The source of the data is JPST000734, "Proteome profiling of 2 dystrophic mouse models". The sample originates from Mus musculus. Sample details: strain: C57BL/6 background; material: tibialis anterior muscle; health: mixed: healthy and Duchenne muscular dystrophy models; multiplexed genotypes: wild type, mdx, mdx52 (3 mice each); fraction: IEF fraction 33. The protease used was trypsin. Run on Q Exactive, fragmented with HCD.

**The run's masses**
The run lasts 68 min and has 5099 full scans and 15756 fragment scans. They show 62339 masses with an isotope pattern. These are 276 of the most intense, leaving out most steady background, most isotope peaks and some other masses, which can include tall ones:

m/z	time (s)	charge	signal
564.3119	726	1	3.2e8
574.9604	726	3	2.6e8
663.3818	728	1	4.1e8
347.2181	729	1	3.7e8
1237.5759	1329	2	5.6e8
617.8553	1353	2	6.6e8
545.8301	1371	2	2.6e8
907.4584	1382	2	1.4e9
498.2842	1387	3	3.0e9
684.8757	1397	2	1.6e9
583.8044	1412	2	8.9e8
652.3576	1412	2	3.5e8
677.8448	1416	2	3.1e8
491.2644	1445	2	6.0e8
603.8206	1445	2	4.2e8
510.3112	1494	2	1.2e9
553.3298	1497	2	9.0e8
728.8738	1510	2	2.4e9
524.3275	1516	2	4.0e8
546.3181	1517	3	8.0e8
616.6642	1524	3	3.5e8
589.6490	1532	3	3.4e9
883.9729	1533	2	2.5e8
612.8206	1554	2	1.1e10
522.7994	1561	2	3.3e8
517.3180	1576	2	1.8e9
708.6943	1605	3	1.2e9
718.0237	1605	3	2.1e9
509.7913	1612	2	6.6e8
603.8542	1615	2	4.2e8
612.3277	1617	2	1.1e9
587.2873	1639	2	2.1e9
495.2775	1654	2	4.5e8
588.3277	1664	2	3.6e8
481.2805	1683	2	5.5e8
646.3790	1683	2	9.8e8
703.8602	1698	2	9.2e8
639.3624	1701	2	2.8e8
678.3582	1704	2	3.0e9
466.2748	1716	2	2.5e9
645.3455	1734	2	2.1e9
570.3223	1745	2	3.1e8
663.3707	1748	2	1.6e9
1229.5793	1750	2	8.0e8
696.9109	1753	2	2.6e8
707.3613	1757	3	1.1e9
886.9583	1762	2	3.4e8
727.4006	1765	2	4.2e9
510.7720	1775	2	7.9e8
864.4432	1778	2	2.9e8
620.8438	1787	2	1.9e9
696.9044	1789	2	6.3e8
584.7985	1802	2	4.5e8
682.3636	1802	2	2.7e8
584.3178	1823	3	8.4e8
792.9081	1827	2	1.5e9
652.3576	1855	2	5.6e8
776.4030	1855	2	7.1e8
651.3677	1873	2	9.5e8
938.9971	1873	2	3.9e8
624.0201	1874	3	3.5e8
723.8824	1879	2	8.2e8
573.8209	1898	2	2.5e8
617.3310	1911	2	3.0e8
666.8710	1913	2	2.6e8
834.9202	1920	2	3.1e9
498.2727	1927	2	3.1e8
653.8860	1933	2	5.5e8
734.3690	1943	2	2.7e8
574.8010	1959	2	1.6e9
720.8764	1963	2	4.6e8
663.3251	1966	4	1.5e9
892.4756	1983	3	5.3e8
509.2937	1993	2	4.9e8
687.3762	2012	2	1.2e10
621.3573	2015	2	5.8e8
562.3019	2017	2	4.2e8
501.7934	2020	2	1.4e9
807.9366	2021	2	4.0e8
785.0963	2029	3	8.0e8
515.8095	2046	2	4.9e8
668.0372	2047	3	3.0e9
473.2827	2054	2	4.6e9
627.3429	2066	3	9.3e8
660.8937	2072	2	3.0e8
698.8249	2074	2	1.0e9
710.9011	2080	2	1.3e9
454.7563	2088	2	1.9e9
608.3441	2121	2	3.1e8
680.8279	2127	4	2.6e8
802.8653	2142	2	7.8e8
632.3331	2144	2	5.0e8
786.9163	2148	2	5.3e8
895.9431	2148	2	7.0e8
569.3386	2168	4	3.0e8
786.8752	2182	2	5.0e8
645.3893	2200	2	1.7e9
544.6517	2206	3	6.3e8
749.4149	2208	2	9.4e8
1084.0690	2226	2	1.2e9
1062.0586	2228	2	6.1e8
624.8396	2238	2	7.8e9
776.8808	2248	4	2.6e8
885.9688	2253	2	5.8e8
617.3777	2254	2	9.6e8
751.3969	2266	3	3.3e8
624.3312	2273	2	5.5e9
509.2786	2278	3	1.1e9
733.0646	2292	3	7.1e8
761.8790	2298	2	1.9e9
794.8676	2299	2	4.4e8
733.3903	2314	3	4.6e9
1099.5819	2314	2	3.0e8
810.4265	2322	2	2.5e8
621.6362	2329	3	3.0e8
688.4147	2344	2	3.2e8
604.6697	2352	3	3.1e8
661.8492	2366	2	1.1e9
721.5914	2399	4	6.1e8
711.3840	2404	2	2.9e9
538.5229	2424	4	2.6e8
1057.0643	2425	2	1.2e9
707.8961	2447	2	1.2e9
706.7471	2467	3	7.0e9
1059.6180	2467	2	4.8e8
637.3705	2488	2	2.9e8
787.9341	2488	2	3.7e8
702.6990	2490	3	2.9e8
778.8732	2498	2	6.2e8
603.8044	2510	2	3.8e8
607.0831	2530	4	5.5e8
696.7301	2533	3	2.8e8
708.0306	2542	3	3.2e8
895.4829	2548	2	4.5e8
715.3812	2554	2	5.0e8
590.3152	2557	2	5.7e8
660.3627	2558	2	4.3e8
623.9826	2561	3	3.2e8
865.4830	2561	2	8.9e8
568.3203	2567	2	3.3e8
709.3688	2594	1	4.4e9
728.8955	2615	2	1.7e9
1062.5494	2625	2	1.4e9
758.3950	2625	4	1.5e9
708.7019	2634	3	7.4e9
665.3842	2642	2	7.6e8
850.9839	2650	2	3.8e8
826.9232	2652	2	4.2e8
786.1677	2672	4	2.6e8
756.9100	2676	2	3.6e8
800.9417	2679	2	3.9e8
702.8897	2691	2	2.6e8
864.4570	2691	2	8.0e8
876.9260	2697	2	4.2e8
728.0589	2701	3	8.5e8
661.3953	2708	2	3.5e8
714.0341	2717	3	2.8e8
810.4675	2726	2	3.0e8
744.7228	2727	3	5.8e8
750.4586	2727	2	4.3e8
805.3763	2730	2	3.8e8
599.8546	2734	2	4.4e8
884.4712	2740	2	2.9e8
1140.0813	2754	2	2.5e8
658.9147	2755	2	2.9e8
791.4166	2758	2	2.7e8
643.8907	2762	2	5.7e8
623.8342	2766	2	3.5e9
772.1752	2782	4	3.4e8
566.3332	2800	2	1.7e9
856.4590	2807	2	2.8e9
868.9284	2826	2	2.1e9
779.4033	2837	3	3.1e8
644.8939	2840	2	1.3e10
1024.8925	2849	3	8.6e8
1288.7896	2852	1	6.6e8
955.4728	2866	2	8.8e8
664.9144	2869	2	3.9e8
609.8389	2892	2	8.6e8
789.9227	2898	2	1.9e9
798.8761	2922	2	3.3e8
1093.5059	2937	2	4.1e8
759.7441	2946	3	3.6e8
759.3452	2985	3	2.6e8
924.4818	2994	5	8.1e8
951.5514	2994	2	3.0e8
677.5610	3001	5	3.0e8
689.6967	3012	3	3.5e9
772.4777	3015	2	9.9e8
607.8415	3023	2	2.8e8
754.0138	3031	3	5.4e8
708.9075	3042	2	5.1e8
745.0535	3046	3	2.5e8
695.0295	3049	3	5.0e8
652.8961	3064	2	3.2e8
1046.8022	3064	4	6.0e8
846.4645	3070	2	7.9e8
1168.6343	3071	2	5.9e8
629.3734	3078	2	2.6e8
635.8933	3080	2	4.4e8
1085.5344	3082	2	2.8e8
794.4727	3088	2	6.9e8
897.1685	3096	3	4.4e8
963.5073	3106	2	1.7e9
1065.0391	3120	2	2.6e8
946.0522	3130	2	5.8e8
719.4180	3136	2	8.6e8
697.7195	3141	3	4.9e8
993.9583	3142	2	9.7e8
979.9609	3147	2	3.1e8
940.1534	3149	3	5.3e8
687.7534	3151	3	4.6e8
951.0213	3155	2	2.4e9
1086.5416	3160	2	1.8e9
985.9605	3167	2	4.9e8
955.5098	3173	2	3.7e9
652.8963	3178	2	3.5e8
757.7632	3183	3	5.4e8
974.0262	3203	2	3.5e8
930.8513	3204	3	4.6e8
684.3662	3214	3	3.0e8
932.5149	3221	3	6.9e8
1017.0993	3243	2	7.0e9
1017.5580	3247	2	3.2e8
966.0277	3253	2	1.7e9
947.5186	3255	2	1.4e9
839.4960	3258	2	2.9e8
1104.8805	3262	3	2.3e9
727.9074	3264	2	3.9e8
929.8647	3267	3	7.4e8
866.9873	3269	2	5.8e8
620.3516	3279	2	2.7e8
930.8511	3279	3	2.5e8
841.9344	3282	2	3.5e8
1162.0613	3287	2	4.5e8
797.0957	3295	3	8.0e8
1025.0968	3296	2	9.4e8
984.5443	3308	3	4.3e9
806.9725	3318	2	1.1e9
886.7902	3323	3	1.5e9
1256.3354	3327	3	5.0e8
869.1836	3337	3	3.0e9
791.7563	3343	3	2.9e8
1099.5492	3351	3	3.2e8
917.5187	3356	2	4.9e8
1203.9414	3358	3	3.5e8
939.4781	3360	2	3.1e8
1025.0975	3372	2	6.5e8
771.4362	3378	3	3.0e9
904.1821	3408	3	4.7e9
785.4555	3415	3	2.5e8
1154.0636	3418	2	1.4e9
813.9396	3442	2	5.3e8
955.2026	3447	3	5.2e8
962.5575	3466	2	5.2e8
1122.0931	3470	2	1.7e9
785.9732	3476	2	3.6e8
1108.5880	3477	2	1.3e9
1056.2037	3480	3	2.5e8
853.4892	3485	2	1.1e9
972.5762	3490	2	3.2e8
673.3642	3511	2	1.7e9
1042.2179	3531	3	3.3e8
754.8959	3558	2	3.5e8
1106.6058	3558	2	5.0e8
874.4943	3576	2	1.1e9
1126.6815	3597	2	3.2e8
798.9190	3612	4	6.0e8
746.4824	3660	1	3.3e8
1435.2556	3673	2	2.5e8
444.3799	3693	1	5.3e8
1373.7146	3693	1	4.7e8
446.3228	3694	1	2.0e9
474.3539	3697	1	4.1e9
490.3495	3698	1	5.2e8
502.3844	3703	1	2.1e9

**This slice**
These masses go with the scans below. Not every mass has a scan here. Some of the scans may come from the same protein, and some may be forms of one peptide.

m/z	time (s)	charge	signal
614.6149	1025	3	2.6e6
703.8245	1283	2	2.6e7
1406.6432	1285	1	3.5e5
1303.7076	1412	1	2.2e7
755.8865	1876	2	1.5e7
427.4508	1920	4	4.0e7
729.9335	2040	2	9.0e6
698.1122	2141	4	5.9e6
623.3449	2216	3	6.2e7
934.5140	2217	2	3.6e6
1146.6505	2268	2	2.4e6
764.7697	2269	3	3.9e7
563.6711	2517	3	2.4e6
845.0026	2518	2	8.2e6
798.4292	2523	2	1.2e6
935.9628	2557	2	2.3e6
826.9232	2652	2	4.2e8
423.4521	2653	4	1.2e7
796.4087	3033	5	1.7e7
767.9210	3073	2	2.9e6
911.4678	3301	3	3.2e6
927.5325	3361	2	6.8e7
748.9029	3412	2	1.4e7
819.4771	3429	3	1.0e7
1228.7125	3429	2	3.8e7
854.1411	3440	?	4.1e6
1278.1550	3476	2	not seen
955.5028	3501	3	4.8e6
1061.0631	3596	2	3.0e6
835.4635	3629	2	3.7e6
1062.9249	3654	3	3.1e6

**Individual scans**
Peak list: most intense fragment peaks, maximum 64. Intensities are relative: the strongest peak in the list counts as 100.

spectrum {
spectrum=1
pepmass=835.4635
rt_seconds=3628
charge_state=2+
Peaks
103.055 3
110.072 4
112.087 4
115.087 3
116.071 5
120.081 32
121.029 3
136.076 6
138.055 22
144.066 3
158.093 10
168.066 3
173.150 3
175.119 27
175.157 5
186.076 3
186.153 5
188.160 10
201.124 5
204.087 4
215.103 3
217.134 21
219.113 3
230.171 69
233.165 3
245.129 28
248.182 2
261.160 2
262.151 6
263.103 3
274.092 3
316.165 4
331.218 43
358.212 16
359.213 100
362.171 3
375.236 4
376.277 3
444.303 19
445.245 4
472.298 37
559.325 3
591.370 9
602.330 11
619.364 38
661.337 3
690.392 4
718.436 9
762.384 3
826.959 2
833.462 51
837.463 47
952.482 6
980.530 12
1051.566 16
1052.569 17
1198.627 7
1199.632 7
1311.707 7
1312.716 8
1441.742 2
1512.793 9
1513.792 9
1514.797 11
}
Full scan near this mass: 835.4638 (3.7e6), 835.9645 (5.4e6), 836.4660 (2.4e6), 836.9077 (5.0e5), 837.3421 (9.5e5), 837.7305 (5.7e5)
Hits:
1. [TMT6plex]-EIFVDFAPFLSR	secure
Fragment assignments: 112.087 immonium R-NH3, 120.081 immonium F, 158.093 y1-NH3, 175.119 y1, 201.124 internal-LS, 215.103 internal-VD, 217.134 internal-PF-CO, 219.113 internal-FA, 230.171 cleaved tag, 233.165 internal-IF-CO, 245.129 internal-PF, 261.160 internal-IF, 262.151 y2, 263.103 internal-DF, 316.165 internal-FAP, 331.218 a1, 358.212 y3-NH3, 359.213 b1, 362.171 internal-FVD, 375.236 y3, 444.303 a2, 445.245 internal-PFLS, 472.298 b2, 591.370 a3, 602.330 y5-NH3, 619.364 b3, 690.392 y6, 718.436 b4, 833.462 b5, 837.463 y7, 952.482 y8, 980.530 b6, 1051.566 b7, 1052.569 b7 iso1, 1198.627 y10, 1199.632 y10 iso1, 1311.707 y11, 1312.716 y11 iso1

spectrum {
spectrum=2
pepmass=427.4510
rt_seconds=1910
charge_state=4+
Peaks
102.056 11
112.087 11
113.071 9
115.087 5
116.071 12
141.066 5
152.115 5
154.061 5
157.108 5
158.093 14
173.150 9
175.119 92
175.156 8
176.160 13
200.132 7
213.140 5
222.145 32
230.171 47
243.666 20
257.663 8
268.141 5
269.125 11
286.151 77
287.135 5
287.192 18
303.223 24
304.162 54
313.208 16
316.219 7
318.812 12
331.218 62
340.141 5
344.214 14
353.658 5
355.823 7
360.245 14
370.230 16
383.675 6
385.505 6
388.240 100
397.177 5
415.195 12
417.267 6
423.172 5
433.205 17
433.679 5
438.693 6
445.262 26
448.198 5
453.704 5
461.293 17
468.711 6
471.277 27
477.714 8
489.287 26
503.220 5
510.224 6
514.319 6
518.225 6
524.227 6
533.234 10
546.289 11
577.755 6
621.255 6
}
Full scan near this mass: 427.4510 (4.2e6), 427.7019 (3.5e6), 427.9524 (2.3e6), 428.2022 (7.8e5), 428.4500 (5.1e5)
Hits: unidentified

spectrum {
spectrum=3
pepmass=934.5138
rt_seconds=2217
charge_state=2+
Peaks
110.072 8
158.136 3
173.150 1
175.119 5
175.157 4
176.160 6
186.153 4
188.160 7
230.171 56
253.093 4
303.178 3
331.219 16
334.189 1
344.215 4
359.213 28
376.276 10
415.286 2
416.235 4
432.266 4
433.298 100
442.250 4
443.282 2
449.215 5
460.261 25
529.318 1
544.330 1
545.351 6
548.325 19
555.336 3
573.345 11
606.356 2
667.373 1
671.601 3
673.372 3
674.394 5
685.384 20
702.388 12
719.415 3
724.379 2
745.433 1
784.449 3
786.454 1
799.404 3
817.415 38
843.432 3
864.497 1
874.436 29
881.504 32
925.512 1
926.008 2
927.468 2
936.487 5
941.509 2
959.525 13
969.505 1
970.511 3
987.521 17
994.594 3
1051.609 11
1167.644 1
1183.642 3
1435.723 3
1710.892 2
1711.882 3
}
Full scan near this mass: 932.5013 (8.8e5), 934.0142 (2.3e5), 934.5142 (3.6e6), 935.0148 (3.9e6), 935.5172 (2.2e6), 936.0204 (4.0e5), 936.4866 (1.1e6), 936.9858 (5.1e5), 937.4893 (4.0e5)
Hits:
1. [TMT6plex]-ETLEDGLPVHDGK[TMT6plex]	secure
Fragment assignments: 110.072 immonium H, 230.171 cleaved tag, 253.093 internal-HD, 331.219 a1, 334.189 internal-PVH, 359.213 b1, 376.276 y1, 415.286 y2-H2O, 432.266 a2, 433.298 y2, 442.250 b2-H2O, 449.215 internal-PVHD, 460.261 b2, 545.351 a3, 548.325 y3, 555.336 b3-H2O, 573.345 b3, 667.373 y4-H2O, 674.394 a4, 685.384 y4, 702.388 b4, 784.449 y5, 799.404 b5-H2O, 817.415 b5, 874.436 b6, 881.504 y6, 925.512 parent-H2O^2+, 926.008 parent-NH3^2+, 959.525 a7, 969.505 b7-H2O, 987.521 b7, 994.594 y7, 1051.609 y8, 1183.642 b9, 1435.723 b11

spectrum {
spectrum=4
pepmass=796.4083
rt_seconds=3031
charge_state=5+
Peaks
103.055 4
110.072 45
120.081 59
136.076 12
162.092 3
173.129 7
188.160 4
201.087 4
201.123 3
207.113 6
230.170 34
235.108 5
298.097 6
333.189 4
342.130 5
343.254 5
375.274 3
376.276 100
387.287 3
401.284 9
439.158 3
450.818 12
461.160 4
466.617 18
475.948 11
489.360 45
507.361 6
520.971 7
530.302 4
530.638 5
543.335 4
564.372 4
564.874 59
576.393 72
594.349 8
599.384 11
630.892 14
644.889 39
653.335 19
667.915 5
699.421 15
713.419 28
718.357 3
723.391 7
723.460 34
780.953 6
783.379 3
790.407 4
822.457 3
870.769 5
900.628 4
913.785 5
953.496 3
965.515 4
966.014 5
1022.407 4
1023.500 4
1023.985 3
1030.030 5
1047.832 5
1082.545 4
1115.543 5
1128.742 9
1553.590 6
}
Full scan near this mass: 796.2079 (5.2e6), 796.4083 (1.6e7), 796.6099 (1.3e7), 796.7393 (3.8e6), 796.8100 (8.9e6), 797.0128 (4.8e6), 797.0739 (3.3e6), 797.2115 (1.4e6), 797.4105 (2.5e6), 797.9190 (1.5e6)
Hits:
1. [TMT6plex]-K[TMT6plex]TLVLDC[Carbamidomethyl]HYPEDEIGHEDEAESDIFSIK[TMT6plex] as its M+1 isotope	secure
Fragment assignments: 110.072 immonium H, 120.081 immonium F, 136.076 immonium Y, 173.129 internal-SI-CO, 201.087 internal-EA, 201.123 internal-SI, 207.113 internal-FS-CO, 230.170 cleaved tag, 235.108 internal-FS, 298.097 internal-C[Carbamidomethyl]H, 342.130 internal-PED, 376.276 y1, 401.284 b3^2+, 439.158 internal-GHED, 450.818 b4^2+, 461.160 internal-C[Carbamidomethyl]HY, 475.948 b8^3+, 489.360 y2, 507.361 b5^2+, 530.302 b9^3+, 530.638 b9^3+ iso1, 564.874 b6^2+, 576.393 y3, 644.889 b7^2+, 713.419 b8^2+, 723.460 y4, 870.769 b18^3+, 900.628 b4, 913.785 b19^3+, 965.515 b12^2+, 966.014 b12^2+ iso1, 1030.030 b13^2+, 1047.832 b23^3+, 1128.742 b6

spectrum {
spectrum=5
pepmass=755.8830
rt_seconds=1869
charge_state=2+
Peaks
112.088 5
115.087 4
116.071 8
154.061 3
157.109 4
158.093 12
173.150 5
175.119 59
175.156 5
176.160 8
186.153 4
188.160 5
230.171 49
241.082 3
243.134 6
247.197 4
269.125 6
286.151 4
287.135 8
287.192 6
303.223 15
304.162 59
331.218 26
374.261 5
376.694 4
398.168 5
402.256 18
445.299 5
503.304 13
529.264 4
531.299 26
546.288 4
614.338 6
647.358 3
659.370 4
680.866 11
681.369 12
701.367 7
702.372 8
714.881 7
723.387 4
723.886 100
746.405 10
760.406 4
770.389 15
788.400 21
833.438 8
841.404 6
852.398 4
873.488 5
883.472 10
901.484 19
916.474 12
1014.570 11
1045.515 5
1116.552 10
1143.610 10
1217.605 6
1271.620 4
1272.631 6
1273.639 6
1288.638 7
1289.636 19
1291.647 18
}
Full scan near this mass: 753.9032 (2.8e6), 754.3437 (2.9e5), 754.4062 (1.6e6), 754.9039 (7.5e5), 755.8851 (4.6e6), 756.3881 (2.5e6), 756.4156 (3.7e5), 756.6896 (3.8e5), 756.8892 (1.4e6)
Hits:
1. [TMT6plex]-TAEM[Oxidation]SSILEER	secure
Fragment assignments: 112.088 immonium R-NH3, 157.109 y1-H2O, 158.093 y1-NH3, 175.119 y1, 230.171 cleaved tag, 286.151 y2-H2O, 287.135 y2-NH3, 303.223 a1, 304.162 y2, 331.218 b1, 374.261 a2, 402.256 b2, 503.304 a3, 529.264 y4-NH3, 531.299 b3, 546.288 y4, 614.338 b4-CH4SO, 659.370 y5, 701.367 b5-CH4SO, 723.886 parent-CH4SO^2+, 746.405 y6, 788.400 b6-CH4SO, 833.438 y7, 852.398 b6, 901.484 b7-CH4SO, 916.474 y8-CH4SO, 1014.570 b8-CH4SO, 1045.515 y9-CH4SO, 1116.552 y10-CH4SO, 1143.610 b9-CH4SO

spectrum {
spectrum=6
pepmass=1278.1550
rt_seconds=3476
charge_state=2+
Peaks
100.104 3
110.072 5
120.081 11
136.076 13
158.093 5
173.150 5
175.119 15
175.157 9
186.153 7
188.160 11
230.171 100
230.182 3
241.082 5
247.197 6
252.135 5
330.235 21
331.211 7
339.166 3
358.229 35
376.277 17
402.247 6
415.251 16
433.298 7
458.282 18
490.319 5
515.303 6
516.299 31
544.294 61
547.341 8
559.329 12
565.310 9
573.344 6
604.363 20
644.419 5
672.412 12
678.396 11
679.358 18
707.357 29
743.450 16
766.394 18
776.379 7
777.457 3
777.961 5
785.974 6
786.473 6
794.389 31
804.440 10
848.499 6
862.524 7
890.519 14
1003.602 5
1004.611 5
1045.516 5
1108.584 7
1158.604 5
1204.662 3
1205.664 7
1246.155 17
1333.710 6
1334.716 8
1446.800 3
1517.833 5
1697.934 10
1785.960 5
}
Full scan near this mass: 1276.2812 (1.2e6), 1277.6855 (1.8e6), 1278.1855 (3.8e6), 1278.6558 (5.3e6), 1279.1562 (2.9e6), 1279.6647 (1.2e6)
Hits:
1. [TMT6plex]-QGQ[Deamidated]YSPM[Oxidation]AIEEQVAVIYAGVR	probable
2. [TMT6plex]-QGQ[Deamidated]YSP[Oxidation]MAIEEQVAVIYAGVR	outside chance
Localization is not certain.
Fragment assignments (best match): 136.076 immonium Y, 158.093 y1-NH3, 175.119 y1, 230.171 cleaved tag, 330.235 a1, 331.211 y3, 358.229 b1, 402.247 y4, 415.251 b2, 516.299 a3, 544.294 b3, 565.310 y5, 678.396 y6, 679.358 a4, 707.357 b4, 766.394 a5, 776.379 b5-H2O, 777.457 y7, 794.389 b5, 848.499 y8, 1045.516 b8-CH4SO, 1158.604 b9-CH4SO, 1204.662 y11, 1246.155 parent-CH4SO^2+, 1333.710 y12, 1334.716 y12 iso1, 1446.800 y13, 1517.833 y14, 1697.934 y16-CH4SO

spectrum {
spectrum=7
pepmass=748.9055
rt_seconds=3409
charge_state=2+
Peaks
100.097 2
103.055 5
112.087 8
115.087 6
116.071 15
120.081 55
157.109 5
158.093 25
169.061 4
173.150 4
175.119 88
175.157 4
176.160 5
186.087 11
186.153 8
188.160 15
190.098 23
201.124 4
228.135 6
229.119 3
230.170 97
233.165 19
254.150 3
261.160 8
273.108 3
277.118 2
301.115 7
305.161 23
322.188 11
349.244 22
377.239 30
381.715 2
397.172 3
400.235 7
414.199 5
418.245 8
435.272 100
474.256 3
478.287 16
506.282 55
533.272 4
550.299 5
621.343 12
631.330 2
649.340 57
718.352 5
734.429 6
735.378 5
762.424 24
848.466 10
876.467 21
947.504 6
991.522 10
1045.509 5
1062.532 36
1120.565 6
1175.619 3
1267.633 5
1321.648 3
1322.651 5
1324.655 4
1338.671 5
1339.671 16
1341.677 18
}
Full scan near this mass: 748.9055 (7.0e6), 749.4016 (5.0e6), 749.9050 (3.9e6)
Hits:
1. [TMT6plex]-FEE[Methyl]LNADLFR	probable
Fragment assignments: 112.087 immonium R-NH3, 120.081 immonium F, 157.109 y1-H2O, 158.093 y1-NH3, 175.119 y1, 186.087 internal-NA, 201.124 internal-DL-CO, 228.135 internal-LN, 229.119 internal-DL, 230.170 cleaved tag, 233.165 internal-LF-CO, 261.160 internal-LF, 273.108 internal-EE[Methyl], 301.115 internal-NAD, 305.161 y2-NH3, 322.188 y2, 349.244 a1, 377.239 b1, 414.199 internal-LNAD, 418.245 y3-NH3, 435.272 y3, 478.287 a2, 506.282 b2, 533.272 y4-NH3, 550.299 y4, 631.330 b3-H2O, 649.340 b3, 718.352 y6-NH3, 734.429 a4, 735.378 y6, 762.424 b4, 848.466 y7, 876.467 b5, 947.504 b6, 991.522 y8, 1045.509 b7-NH3, 1062.532 b7, 1120.565 y9, 1175.619 b8

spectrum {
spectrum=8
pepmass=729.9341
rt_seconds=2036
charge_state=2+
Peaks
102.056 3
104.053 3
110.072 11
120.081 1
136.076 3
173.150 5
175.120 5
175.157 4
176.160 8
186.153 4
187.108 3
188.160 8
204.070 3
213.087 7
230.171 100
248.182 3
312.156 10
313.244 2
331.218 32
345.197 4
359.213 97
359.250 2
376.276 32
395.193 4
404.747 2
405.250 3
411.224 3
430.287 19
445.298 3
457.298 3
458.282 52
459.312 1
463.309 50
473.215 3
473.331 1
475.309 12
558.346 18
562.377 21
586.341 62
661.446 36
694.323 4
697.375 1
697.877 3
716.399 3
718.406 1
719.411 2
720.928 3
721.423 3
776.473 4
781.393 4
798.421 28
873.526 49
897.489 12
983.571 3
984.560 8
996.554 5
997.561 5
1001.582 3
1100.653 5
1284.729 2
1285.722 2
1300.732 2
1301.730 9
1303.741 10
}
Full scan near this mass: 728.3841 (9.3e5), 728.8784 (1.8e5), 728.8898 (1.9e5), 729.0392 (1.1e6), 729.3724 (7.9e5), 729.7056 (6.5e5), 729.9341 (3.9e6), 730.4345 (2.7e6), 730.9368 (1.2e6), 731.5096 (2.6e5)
Hits:
1. [TMT6plex]-EVQPDVVSK[TMT6plex]	secure
Fragment assignments: 102.056 immonium E, 187.108 internal-VS, 213.087 internal-PD, 230.171 cleaved tag, 312.156 internal-PDV, 331.218 a1, 359.213 b1, 359.250 y1-NH3, 376.276 y1, 411.224 internal-PDVV, 430.287 a2, 445.298 y2-H2O, 458.282 b2, 463.309 y2, 558.346 a3, 562.377 y3, 586.341 b3, 661.446 y4, 720.928 parent-H2O^2+, 721.423 parent-NH3^2+, 776.473 y5, 781.393 b5-NH3, 798.421 b5, 873.526 y6, 897.489 b6, 983.571 y7-H2O, 984.560 y7-NH3, 996.554 b7, 997.561 b7 iso1, 1001.582 y7, 1100.653 y8

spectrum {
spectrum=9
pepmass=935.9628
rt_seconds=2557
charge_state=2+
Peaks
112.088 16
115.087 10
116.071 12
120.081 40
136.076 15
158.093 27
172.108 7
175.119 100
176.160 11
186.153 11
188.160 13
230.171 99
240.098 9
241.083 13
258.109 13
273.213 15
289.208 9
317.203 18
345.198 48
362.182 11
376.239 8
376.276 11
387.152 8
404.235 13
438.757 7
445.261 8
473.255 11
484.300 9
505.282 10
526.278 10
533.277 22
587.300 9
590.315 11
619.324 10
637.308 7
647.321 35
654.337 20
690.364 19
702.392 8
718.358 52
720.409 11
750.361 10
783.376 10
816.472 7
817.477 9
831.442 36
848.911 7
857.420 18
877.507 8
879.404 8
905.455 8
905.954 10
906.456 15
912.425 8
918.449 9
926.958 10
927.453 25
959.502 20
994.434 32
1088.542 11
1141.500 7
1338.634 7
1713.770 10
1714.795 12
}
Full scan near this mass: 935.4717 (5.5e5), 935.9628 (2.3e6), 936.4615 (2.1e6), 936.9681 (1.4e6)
Hits:
1. [TMT6plex]-SSENAIQEEQFFGR	secure
Fragment assignments: 112.088 immonium R-NH3, 120.081 immonium F, 158.093 y1-NH3, 175.119 y1, 230.171 cleaved tag, 240.098 internal-QE-H2O, 258.109 internal-QE, 289.208 a1, 317.203 b1, 362.182 y3-NH3, 376.239 a2, 387.152 internal-QEE, 404.235 b2, 505.282 a3, 526.278 y4, 533.277 b3, 619.324 a4, 637.308 y5-NH3, 647.321 b4, 654.337 y5, 690.364 a5, 718.358 b5, 783.376 y6, 831.442 b6, 912.425 y7, 926.958 parent-H2O^2+, 927.453 parent-NH3^2+, 959.502 b7, 1088.542 b8, 1338.634 y11

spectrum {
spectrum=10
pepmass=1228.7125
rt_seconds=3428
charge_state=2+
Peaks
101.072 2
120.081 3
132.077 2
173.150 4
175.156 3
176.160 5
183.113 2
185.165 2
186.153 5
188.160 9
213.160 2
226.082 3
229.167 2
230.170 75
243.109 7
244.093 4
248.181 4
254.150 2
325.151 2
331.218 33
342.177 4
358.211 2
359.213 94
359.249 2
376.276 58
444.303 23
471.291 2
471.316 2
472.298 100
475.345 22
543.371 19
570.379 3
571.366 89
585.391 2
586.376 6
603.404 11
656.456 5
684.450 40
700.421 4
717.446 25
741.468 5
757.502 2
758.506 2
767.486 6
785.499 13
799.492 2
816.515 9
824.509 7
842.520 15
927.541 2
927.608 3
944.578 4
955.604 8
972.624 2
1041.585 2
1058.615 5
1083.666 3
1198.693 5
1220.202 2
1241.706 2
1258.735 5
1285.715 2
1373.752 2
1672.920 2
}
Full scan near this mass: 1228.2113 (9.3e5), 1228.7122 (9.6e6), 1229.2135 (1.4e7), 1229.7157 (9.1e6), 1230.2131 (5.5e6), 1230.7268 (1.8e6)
Hits:
1. [TMT6plex]-ELVLTGLQDSLNQVNQVK[TMT6plex]	secure
Fragment assignments: 101.072 immonium Q, 185.165 internal-LV-CO, 213.160 internal-LV, 230.170 cleaved tag, 243.109 internal-NQ, 244.093 internal-QD, 331.218 a1, 342.177 internal-NQV, 359.213 b1, 359.249 y1-NH3, 376.276 y1, 444.303 a2, 472.298 b2, 475.345 y2, 543.371 a3, 571.366 b3, 585.391 y3-H2O, 586.376 y3-NH3, 603.404 y3, 656.456 a4, 684.450 b4, 700.421 y4-NH3, 717.446 y4, 757.502 a5, 767.486 b5-H2O, 785.499 b5, 799.492 y5-NH3, 816.515 y5, 824.509 b6-H2O, 842.520 b6, 927.541 y6-NH3, 927.608 a7, 944.578 y6, 955.604 b7, 1041.585 y7-NH3, 1058.615 y7, 1083.666 b8, 1198.693 b9, 1220.202 parent-NH3^2+, 1241.706 y9-NH3, 1258.735 y9, 1285.715 b10, 1373.752 y10

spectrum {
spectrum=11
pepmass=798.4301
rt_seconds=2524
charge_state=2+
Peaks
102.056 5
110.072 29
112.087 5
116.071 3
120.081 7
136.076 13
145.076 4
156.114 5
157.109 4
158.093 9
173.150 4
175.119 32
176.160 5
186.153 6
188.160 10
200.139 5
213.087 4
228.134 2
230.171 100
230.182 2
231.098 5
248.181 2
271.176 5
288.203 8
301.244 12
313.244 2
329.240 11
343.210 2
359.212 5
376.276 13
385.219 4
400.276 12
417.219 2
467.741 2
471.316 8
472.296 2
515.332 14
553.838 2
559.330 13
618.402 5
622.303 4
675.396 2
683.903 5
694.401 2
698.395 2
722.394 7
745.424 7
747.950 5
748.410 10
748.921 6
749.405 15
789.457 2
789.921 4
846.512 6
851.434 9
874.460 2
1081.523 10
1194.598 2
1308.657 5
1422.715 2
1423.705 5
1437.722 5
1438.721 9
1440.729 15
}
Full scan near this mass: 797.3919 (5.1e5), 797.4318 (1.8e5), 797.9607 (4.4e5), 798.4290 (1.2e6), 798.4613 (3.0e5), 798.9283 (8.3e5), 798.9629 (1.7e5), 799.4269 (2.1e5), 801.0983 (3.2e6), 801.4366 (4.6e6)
Hits:
1. [TMT6plex]-TK[Succinyl]YETELNLR	probable
Fragment assignments: 102.056 immonium E, 112.087 immonium R-NH3, 136.076 immonium Y, 157.109 y1-H2O, 158.093 y1-NH3, 175.119 y1, 230.171 cleaved tag, 271.176 y2-NH3, 288.203 y2, 385.219 y3-NH3, 467.741 b5-H2O^2+, 515.332 y4, 559.330 b2, 694.401 a3, 722.394 b3, 745.424 y6, 789.921 parent-NH3^2+, 851.434 b4, 874.460 y7, 1081.523 b6, 1194.598 b7, 1308.657 b8

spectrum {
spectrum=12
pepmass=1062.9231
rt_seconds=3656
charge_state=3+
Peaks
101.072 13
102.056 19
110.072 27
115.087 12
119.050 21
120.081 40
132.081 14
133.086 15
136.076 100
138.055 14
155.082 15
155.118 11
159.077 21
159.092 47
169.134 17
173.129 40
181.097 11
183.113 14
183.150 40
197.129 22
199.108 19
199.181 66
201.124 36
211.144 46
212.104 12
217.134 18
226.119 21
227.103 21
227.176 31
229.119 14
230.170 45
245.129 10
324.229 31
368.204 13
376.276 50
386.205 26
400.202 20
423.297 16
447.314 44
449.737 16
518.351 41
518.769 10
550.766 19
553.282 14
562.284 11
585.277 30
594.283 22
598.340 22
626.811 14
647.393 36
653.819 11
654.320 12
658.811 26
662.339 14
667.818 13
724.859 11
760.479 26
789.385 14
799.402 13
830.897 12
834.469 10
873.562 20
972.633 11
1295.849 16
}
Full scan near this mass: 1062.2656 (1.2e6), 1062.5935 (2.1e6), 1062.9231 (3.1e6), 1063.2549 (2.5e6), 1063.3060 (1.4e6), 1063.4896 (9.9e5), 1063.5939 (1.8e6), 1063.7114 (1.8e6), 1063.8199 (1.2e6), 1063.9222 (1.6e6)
Hits:
1. [TMT6plex]-AVM[Oxidation]DHVSDSFLETNVPLLVLIEAAK[TMT6plex] as its M+1 isotope	probable
Fragment assignments: 102.056 immonium E, 110.072 immonium H, 120.081 immonium F, 230.170 cleaved tag, 324.229 internal-PLL, 376.276 y1, 400.202 b5^2+, 423.297 internal-VPLL, 447.314 y2, 449.737 b6^2+, 518.351 y3, 550.766 b8^2+, 585.277 b9-H2O^2+, 594.283 b9^2+, 598.340 b4-CH4SO, 647.393 y4, 658.811 b10-H2O^2+, 662.339 b4, 667.818 b10^2+, 760.479 y5, 799.402 b5, 834.469 b6-CH4SO, 873.562 y6, 972.633 y7, 1295.849 y10

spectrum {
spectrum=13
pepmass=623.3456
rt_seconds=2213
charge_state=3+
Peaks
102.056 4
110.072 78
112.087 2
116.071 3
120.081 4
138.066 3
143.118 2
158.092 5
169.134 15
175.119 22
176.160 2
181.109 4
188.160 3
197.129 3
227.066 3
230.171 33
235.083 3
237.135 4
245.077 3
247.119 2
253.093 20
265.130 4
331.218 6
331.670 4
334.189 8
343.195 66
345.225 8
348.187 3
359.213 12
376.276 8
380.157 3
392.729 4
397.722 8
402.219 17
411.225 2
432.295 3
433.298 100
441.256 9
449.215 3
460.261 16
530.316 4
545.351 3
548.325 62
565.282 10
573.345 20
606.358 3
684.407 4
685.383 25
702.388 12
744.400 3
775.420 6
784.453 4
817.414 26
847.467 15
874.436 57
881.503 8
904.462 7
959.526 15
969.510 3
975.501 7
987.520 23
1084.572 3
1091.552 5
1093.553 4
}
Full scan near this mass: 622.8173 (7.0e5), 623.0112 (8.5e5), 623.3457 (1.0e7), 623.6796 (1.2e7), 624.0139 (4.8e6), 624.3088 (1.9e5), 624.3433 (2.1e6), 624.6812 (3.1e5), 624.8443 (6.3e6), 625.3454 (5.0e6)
The same neutral mass as scan 3, at another charge and at about the same time. Recurring here: that scan's b6, b7, y1, y2, y3, y4, y5 and y6.
Hits:
1. [TMT6plex]-ETLEDGLPVHDGK[TMT6plex]	secure
Fragment assignments: 102.056 immonium E, 110.072 immonium H, 169.134 internal-PV-CO, 197.129 internal-PV, 227.066 internal-ED-H2O, 230.171 cleaved tag, 237.135 internal-VH, 245.077 internal-ED, 253.093 internal-HD, 331.218 a1, 334.189 y4-H2O^2+, 343.195 y4^2+, 359.213 b1, 376.276 y1, 392.729 y5^2+, 433.298 y2, 441.256 y6^2+, 449.215 internal-PVHD, 460.261 b2, 530.316 y3-H2O, 545.351 a3, 548.325 y3, 573.345 b3, 685.383 y4, 702.388 b4, 784.453 y5, 817.414 b5, 874.436 b6, 881.503 y6, 959.526 a7, 969.510 b7-H2O, 987.520 b7, 1084.572 b8

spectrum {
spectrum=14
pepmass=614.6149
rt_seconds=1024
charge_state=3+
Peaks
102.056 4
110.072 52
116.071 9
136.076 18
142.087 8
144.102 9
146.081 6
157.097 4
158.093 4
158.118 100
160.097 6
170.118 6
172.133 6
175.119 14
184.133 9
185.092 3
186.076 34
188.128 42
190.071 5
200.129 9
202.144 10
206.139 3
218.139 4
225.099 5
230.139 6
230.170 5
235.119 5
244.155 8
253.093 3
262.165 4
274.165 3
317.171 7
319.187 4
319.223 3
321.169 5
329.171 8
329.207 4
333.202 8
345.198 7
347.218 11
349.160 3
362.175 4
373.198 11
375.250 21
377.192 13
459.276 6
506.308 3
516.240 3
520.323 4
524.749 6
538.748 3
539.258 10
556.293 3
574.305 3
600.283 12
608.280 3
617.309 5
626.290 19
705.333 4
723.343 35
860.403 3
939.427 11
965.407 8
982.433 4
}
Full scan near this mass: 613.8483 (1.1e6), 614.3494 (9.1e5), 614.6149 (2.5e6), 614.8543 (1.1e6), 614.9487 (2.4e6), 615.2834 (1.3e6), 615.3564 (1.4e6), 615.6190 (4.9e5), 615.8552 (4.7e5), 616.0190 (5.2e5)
Hits:
1. [TMT6plex]-DR[Deamidated]DYSDHPSGGSYR	favoured
Fragment assignments: 110.072 immonium H, 136.076 immonium Y, 158.093 y1-NH3, 175.119 y1, 230.170 cleaved tag, 345.198 b1, 362.175 y7^2+, 539.258 y5, 600.283 b3-NH3, 608.280 y6-H2O, 617.309 b3, 626.290 y6, 705.333 y7-H2O, 723.343 y7, 860.403 y8, 965.407 b6-NH3, 982.433 b6

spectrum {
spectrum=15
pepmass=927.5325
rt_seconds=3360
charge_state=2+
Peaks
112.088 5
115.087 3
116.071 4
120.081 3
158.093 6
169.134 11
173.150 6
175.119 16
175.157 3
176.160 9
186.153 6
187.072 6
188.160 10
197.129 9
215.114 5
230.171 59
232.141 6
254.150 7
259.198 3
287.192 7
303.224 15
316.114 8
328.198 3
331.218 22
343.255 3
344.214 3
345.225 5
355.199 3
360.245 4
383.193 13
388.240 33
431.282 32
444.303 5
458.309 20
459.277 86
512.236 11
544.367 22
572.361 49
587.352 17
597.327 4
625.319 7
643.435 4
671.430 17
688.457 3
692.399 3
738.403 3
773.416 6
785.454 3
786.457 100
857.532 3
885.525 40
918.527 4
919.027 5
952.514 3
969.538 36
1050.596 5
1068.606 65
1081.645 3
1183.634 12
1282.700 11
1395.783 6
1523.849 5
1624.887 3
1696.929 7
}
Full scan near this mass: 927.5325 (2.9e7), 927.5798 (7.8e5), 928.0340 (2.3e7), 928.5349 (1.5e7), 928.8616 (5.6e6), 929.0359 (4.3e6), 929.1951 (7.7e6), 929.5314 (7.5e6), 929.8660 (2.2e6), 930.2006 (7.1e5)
Hits:
1. [TMT6plex]-TGAIVDVPVGEELLGR	secure
Fragment assignments: 112.088 immonium R-NH3, 158.093 y1-NH3, 169.134 internal-VP-CO, 175.119 y1, 187.072 internal-GE, 197.129 internal-VP, 215.114 y2-NH3, 230.171 cleaved tag, 232.141 y2, 254.150 internal-PVG, 303.224 a1, 316.114 internal-GEE, 328.198 y3-NH3, 331.218 b1, 345.225 y3, 360.245 a2, 383.193 internal-PVGE, 388.240 b2, 431.282 a3, 458.309 y4, 459.277 b3, 512.236 internal-PVGEE, 544.367 a4, 572.361 b4, 587.352 y5, 625.319 internal-PVGEEL, 643.435 a5, 671.430 b5, 773.416 y7, 786.457 b6, 857.532 a7, 885.525 b7, 918.527 parent-H2O^2+, 919.027 parent-NH3^2+, 952.514 y9-NH3, 969.538 y9, 1050.596 y10-H2O, 1068.606 y10, 1081.645 b9, 1183.634 y11, 1282.700 y12, 1395.783 y13, 1523.849 y15

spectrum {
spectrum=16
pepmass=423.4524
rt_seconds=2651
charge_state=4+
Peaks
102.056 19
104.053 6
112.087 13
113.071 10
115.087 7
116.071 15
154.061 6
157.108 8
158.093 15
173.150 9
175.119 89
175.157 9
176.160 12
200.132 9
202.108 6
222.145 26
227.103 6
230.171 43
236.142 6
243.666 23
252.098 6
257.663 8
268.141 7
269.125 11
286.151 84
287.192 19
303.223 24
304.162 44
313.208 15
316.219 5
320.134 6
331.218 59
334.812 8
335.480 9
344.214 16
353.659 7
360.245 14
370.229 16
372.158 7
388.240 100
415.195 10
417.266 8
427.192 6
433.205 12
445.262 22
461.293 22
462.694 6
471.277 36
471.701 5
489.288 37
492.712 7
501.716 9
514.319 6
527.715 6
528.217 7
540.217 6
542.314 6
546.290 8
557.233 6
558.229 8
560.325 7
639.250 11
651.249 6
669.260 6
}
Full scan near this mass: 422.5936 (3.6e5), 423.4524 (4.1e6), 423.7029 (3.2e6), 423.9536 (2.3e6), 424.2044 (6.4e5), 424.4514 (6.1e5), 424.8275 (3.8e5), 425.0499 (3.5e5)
Hits: no peptide assigned

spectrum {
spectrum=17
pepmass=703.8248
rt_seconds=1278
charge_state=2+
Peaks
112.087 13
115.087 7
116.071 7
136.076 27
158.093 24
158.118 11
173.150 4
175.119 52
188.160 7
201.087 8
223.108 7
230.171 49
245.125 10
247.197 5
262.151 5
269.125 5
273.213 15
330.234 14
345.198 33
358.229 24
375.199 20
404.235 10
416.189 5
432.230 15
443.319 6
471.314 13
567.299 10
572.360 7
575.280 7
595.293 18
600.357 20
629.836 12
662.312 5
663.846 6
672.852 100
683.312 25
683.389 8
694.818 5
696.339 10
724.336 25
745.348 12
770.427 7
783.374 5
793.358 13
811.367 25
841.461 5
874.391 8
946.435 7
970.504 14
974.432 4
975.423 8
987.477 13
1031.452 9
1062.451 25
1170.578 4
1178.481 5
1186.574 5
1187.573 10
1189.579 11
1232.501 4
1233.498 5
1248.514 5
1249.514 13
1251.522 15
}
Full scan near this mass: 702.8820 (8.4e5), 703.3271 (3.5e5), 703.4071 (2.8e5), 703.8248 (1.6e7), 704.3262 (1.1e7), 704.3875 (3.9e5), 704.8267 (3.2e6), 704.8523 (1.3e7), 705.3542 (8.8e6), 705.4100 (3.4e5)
Hits:
1. [TMT6plex]-DSYESYGNSR	secure
Fragment assignments: 112.087 immonium R-NH3, 136.076 immonium Y, 158.093 y1-NH3, 175.119 y1, 230.171 cleaved tag, 245.125 y2-NH3, 262.151 y2, 345.198 b1, 404.235 a2, 416.189 y4-NH3, 432.230 b2, 567.299 a3, 595.293 b3, 683.312 y6, 694.818 parent-H2O^2+, 696.339 a4, 724.336 b4, 783.374 a5, 793.358 b5-H2O, 811.367 b5, 946.435 a6, 974.432 b6, 975.423 y8, 1031.452 b7, 1062.451 y9

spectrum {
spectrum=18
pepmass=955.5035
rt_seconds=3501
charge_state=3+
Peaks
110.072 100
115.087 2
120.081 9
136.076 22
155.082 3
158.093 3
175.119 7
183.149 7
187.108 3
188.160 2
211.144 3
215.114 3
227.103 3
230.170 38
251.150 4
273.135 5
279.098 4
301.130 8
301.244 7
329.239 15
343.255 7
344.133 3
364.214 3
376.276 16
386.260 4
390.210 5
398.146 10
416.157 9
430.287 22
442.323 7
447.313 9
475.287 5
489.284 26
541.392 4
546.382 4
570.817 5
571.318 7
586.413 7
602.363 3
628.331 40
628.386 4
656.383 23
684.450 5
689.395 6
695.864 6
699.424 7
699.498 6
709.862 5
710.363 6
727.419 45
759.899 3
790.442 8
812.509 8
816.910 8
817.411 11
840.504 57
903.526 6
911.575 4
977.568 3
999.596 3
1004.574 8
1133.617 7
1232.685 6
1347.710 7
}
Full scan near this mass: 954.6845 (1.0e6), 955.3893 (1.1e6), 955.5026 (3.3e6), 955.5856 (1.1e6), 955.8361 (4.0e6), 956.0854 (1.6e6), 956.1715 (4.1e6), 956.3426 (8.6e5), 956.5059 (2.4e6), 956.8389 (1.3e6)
Hits:
1. [TMT6plex]-VTPEALHYDYVDVETLTSIVSAGR	secure
Fragment assignments: 110.072 immonium H, 136.076 immonium Y, 158.093 y1-NH3, 175.119 y1, 187.108 internal-VS, 215.114 y2-NH3, 227.103 internal-PE, 230.170 cleaved tag, 251.150 internal-LH, 273.135 internal-HY-CO, 279.098 internal-YD, 301.130 internal-HY, 301.244 a1, 329.239 b1, 390.210 y4, 416.157 internal-HYD, 430.287 b2, 570.817 b8^2+, 571.318 b8^2+ iso1, 602.363 y6, 628.331 b9^2+, 628.386 a4, 656.383 b4, 689.395 y7, 699.424 a5, 709.862 b10^2+, 710.363 b10^2+ iso1, 727.419 b5, 790.442 y8, 812.509 a6, 816.910 b12^2+, 817.411 b12^2+ iso1, 840.504 b6, 903.526 y9, 977.568 b7, 1004.574 y10, 1133.617 y11, 1232.685 y12, 1347.710 y13

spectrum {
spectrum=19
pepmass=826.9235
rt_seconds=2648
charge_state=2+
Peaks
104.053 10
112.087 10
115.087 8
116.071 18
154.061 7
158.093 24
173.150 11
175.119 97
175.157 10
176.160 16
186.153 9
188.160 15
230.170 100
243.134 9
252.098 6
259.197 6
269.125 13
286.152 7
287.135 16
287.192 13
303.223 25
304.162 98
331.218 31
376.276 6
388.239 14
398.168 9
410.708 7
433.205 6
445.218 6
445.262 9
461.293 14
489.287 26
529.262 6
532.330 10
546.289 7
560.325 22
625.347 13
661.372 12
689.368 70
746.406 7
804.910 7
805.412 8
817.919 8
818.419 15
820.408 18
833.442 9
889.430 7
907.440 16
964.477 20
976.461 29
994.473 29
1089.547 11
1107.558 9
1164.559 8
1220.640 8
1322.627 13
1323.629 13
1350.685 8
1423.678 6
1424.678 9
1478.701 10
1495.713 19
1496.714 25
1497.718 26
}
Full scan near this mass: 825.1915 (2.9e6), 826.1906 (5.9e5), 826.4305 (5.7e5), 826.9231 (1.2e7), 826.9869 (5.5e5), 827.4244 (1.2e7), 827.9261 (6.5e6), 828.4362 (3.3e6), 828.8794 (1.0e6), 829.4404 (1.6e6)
Against scan 5, the neutral mass is about 142.08 Da heavier. The peaks in common include that scan's b1, y1, y2, y4, y6 and y7. Moved by the same mass: scan 5's b6 to 994.473 (b8 here).
Hits:
1. [TMT6plex]-TGTAEMSSILEER	secure
Fragment assignments: 104.053 immonium M, 112.087 immonium R-NH3, 158.093 y1-NH3, 175.119 y1, 230.170 cleaved tag, 243.134 internal-LE, 286.152 y2-H2O, 287.135 y2-NH3, 303.223 a1, 304.162 y2, 331.218 b1, 388.239 b2, 433.205 y3, 461.293 a3, 489.287 b3, 529.262 y4-NH3, 532.330 a4, 546.289 y4, 560.325 b4, 661.372 a5, 689.368 b5, 746.406 y6, 817.919 parent-H2O^2+, 820.408 b6, 833.442 y7, 889.430 b7-H2O, 907.440 b7, 964.477 y8, 976.461 b8-H2O, 994.473 b8, 1089.547 b9-H2O, 1107.558 b9, 1164.559 y10, 1220.640 b10, 1322.627 y12, 1323.629 y12 iso1

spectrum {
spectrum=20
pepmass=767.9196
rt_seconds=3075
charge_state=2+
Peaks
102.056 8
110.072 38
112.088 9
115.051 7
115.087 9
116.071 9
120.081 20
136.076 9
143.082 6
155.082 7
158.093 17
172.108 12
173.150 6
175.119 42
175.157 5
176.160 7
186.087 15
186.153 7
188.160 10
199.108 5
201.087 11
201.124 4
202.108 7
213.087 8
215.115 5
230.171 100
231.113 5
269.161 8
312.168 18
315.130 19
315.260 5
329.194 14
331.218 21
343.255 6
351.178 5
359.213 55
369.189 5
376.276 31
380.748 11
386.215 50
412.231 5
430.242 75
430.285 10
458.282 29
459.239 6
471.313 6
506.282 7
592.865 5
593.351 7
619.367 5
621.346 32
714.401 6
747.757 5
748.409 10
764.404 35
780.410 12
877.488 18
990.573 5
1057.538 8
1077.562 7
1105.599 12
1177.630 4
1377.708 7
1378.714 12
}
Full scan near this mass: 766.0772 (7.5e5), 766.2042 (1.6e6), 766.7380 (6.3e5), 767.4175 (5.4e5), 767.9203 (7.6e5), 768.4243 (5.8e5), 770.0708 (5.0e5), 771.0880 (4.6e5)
Hits:
1. [TMT6plex]-EVYE[Methyl]LLDTPGR	probable
Fragment assignments: 102.056 immonium E, 112.088 immonium R-NH3, 136.076 immonium Y, 155.082 internal-PG, 158.093 y1-NH3, 175.119 y1, 199.108 internal-TP, 215.115 y2-NH3, 230.171 cleaved tag, 312.168 y3-NH3, 329.194 y3, 331.218 a1, 359.213 b1, 412.231 y4-H2O, 430.242 y4, 430.285 a2, 458.282 b2, 593.351 a3, 621.346 b3, 764.404 b4, 877.488 b5, 990.573 b6, 1077.562 y9, 1105.599 b7

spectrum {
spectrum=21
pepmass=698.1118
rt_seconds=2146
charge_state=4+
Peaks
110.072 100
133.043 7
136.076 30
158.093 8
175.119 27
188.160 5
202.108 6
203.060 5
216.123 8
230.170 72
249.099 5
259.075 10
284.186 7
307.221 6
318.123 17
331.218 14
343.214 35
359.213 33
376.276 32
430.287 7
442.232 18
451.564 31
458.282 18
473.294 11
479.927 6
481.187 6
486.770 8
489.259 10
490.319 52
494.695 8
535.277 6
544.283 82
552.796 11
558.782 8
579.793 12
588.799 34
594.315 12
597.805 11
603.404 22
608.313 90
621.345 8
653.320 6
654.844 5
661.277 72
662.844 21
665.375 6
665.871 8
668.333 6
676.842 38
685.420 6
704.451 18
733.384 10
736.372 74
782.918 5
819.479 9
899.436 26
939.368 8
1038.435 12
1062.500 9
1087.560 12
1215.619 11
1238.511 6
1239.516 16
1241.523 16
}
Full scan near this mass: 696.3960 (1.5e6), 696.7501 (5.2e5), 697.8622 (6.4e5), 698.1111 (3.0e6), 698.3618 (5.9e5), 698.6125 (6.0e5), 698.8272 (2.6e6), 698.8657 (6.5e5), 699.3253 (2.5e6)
Hits:
1. [TMT6plex]-ARLDSAEDQHLVEM[Oxidation]EDTLNK[TMT6plex] as its M+1 isotope	secure
Fragment assignments: 110.072 immonium H, 230.170 cleaved tag, 343.214 b4^2+, 376.276 y1, 451.564 b10^3+, 473.294 y2-NH3, 486.770 b7^2+, 489.259 b11^3+, 490.319 y2, 535.277 b8-H2O^2+, 544.283 b8^2+, 603.404 y3, 608.313 b9^2+, 668.333 b10-NH3^2+, 676.842 b10^2+, 685.420 b4, 704.451 y4, 733.384 b11^2+, 782.918 b12^2+, 819.479 y5, 1087.560 b8, 1215.619 b9

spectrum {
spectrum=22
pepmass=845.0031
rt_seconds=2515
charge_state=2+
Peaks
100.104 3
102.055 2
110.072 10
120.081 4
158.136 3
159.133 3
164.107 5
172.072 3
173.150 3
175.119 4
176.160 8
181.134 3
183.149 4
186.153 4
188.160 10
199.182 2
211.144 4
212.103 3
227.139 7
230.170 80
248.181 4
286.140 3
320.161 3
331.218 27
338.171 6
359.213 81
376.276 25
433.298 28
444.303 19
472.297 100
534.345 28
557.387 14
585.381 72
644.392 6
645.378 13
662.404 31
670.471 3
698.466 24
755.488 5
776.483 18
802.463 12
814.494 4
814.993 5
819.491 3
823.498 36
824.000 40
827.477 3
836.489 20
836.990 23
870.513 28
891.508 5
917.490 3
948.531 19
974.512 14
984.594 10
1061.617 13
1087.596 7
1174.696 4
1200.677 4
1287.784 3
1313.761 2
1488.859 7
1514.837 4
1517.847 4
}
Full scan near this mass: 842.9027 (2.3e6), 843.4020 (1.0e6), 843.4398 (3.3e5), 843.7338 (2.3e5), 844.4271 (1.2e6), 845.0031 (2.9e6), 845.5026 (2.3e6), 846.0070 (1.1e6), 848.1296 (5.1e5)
Hits:
1. [TMT6plex]-ELIIGDR[Deamidated]QTGK[TMT6plex]	probable
Fragment assignments: 102.055 immonium E, 230.170 cleaved tag, 286.140 internal-IGD, 331.218 a1, 359.213 b1, 376.276 y1, 433.298 y2, 444.303 a2, 472.297 b2, 534.345 y3, 557.387 a3, 585.381 b3, 644.392 y4-H2O, 645.378 y4-NH3, 662.404 y4, 670.471 a4, 698.466 b4, 755.488 b5, 802.463 y5-NH3, 819.491 y5, 836.489 parent-NH3^2+, 836.990 parent-NH3^2+ iso1, 870.513 b6, 917.490 y6-NH3, 974.512 y7-NH3, 1087.596 y8-NH3, 1200.677 y9-NH3, 1313.761 y10-NH3

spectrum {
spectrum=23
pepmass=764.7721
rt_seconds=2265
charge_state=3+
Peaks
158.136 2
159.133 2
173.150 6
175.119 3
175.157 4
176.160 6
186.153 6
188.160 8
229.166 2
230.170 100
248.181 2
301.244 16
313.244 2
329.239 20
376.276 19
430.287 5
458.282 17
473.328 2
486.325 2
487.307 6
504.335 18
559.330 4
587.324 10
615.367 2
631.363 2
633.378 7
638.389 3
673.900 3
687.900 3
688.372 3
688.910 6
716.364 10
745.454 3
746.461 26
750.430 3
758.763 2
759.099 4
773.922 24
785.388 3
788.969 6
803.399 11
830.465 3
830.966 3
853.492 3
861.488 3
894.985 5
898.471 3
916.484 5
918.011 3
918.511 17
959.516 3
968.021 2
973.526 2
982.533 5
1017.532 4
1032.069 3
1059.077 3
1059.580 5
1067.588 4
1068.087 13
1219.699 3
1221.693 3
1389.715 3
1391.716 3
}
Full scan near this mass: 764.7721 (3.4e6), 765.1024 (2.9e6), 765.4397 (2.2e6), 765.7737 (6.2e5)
Hits:
1. [TMT6plex]-VEEESITK[TMT6plex]GDLEQK[TMT6plex]	secure
Fragment assignments: 230.170 cleaved tag, 301.244 a1, 329.239 b1, 376.276 y1, 430.287 a2, 458.282 b2, 486.325 y2-H2O, 487.307 y2-NH3, 504.335 y2, 559.330 a3, 587.324 b3, 615.367 y3-H2O, 631.363 internal-TK[TMT6plex]GD, 633.378 y3, 638.389 y7^2+, 687.900 b8^2+, 688.372 a4, 688.910 y8^2+, 716.364 b4, 745.454 y9^2+, 746.461 y4, 758.763 parent-H2O^3+, 759.099 parent-NH3^3+, 773.922 b10^2+, 785.388 b5-H2O, 788.969 y10^2+, 803.399 b5, 830.465 b11^2+, 830.966 b11^2+ iso1, 853.492 y11^2+, 861.488 y5, 894.985 b12^2+, 898.471 b6-H2O, 916.484 b6, 918.011 y12^2+, 918.511 y6, 973.526 y13-H2O^2+, 982.533 y13^2+, 1017.532 b7

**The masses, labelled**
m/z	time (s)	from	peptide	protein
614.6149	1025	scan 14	[TMT6plex]-DR[Deamidated]DYSDHPSGGSYR (uncertain)	Rbmx (or a close relative), if the peptide is right
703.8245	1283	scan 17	[TMT6plex]-DSYESYGNSR	Rbmx (or a close relative)
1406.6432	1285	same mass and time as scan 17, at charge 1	[TMT6plex]-DSYESYGNSR	Rbmx (or a close relative)
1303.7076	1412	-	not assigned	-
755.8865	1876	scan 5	[TMT6plex]-TAEM[Oxidation]SSILEER	Atp5f1a
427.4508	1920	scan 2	not assigned	-
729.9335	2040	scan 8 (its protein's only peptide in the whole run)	[TMT6plex]-EVQPDVVSK[TMT6plex]	Lias (rests on one peptide)
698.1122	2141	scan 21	[TMT6plex]-ARLDSAEDQHLVEM[Oxidation]EDTLNK[TMT6plex] as its M+1 isotope	Clip1
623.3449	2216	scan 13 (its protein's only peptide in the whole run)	[TMT6plex]-ETLEDGLPVHDGK[TMT6plex]	Hmox2 (rests on one peptide)
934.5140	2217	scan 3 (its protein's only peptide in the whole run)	[TMT6plex]-ETLEDGLPVHDGK[TMT6plex]	Hmox2 (rests on one peptide)
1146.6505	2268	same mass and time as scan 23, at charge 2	[TMT6plex]-VEEESITK[TMT6plex]GDLEQK[TMT6plex]	a variant or close relative of Clip1
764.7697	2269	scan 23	[TMT6plex]-VEEESITK[TMT6plex]GDLEQK[TMT6plex]	a variant or close relative of Clip1
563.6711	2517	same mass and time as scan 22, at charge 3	[TMT6plex]-ELIIGDR[Deamidated]QTGK[TMT6plex]	Atp5f1a
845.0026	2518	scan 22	[TMT6plex]-ELIIGDR[Deamidated]QTGK[TMT6plex]	Atp5f1a
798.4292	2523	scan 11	[TMT6plex]-TK[Succinyl]YETELNLR	KRT14 of Homo sapiens (or a close relative), a contaminant
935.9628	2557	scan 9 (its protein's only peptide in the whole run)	[TMT6plex]-SSENAIQEEQFFGR	Pld1 (rests on one peptide)
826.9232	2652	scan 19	[TMT6plex]-TGTAEMSSILEER	Atp5f1a
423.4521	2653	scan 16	not assigned	-
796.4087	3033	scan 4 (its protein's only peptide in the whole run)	[TMT6plex]-K[TMT6plex]TLVLDC[Carbamidomethyl]HYPEDEIGHEDEAESDIFSIK[TMT6plex] as its M+1 isotope	C1qbp (rests on one peptide)
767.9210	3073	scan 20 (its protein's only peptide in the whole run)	[TMT6plex]-EVYE[Methyl]LLDTPGR	Paics (rests on one peptide)
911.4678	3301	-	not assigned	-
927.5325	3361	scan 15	[TMT6plex]-TGAIVDVPVGEELLGR	Atp5f1a
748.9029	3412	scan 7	[TMT6plex]-FEE[Methyl]LNADLFR	Hspa8 (or a close relative)
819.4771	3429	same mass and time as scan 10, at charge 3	[TMT6plex]-ELVLTGLQDSLNQVNQVK[TMT6plex]	Clip1
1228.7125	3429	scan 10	[TMT6plex]-ELVLTGLQDSLNQVNQVK[TMT6plex]	Clip1
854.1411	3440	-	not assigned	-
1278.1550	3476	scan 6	[TMT6plex]-QGQ[Deamidated]YSPM[Oxidation]AIEEQVAVIYAGVR (site uncertain)	Atp5f1a
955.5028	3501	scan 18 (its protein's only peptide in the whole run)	[TMT6plex]-VTPEALHYDYVDVETLTSIVSAGR	Afap1l1 (rests on one peptide)
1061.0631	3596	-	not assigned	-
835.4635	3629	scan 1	[TMT6plex]-EIFVDFAPFLSR	Lrba (or a close relative)
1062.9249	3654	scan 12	[TMT6plex]-AVM[Oxidation]DHVSDSFLETNVPLLVLIEAAK[TMT6plex] as its M+1 isotope	-

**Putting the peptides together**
- Scans 5, 6, 15, 19 and 22: 5 peptides of ATP synthase F(1) complex subunit alpha, mitochondrial (Atp5f1a, Q03265). These scans cover residues 46-58, 134-149, 208-218 and 473-493 of its 553 residues.
- Scans 10, 21 and 23: 3 peptides of CAP-Gly domain-containing linker protein 1 (Clip1, Q922J3) or of its close relatives.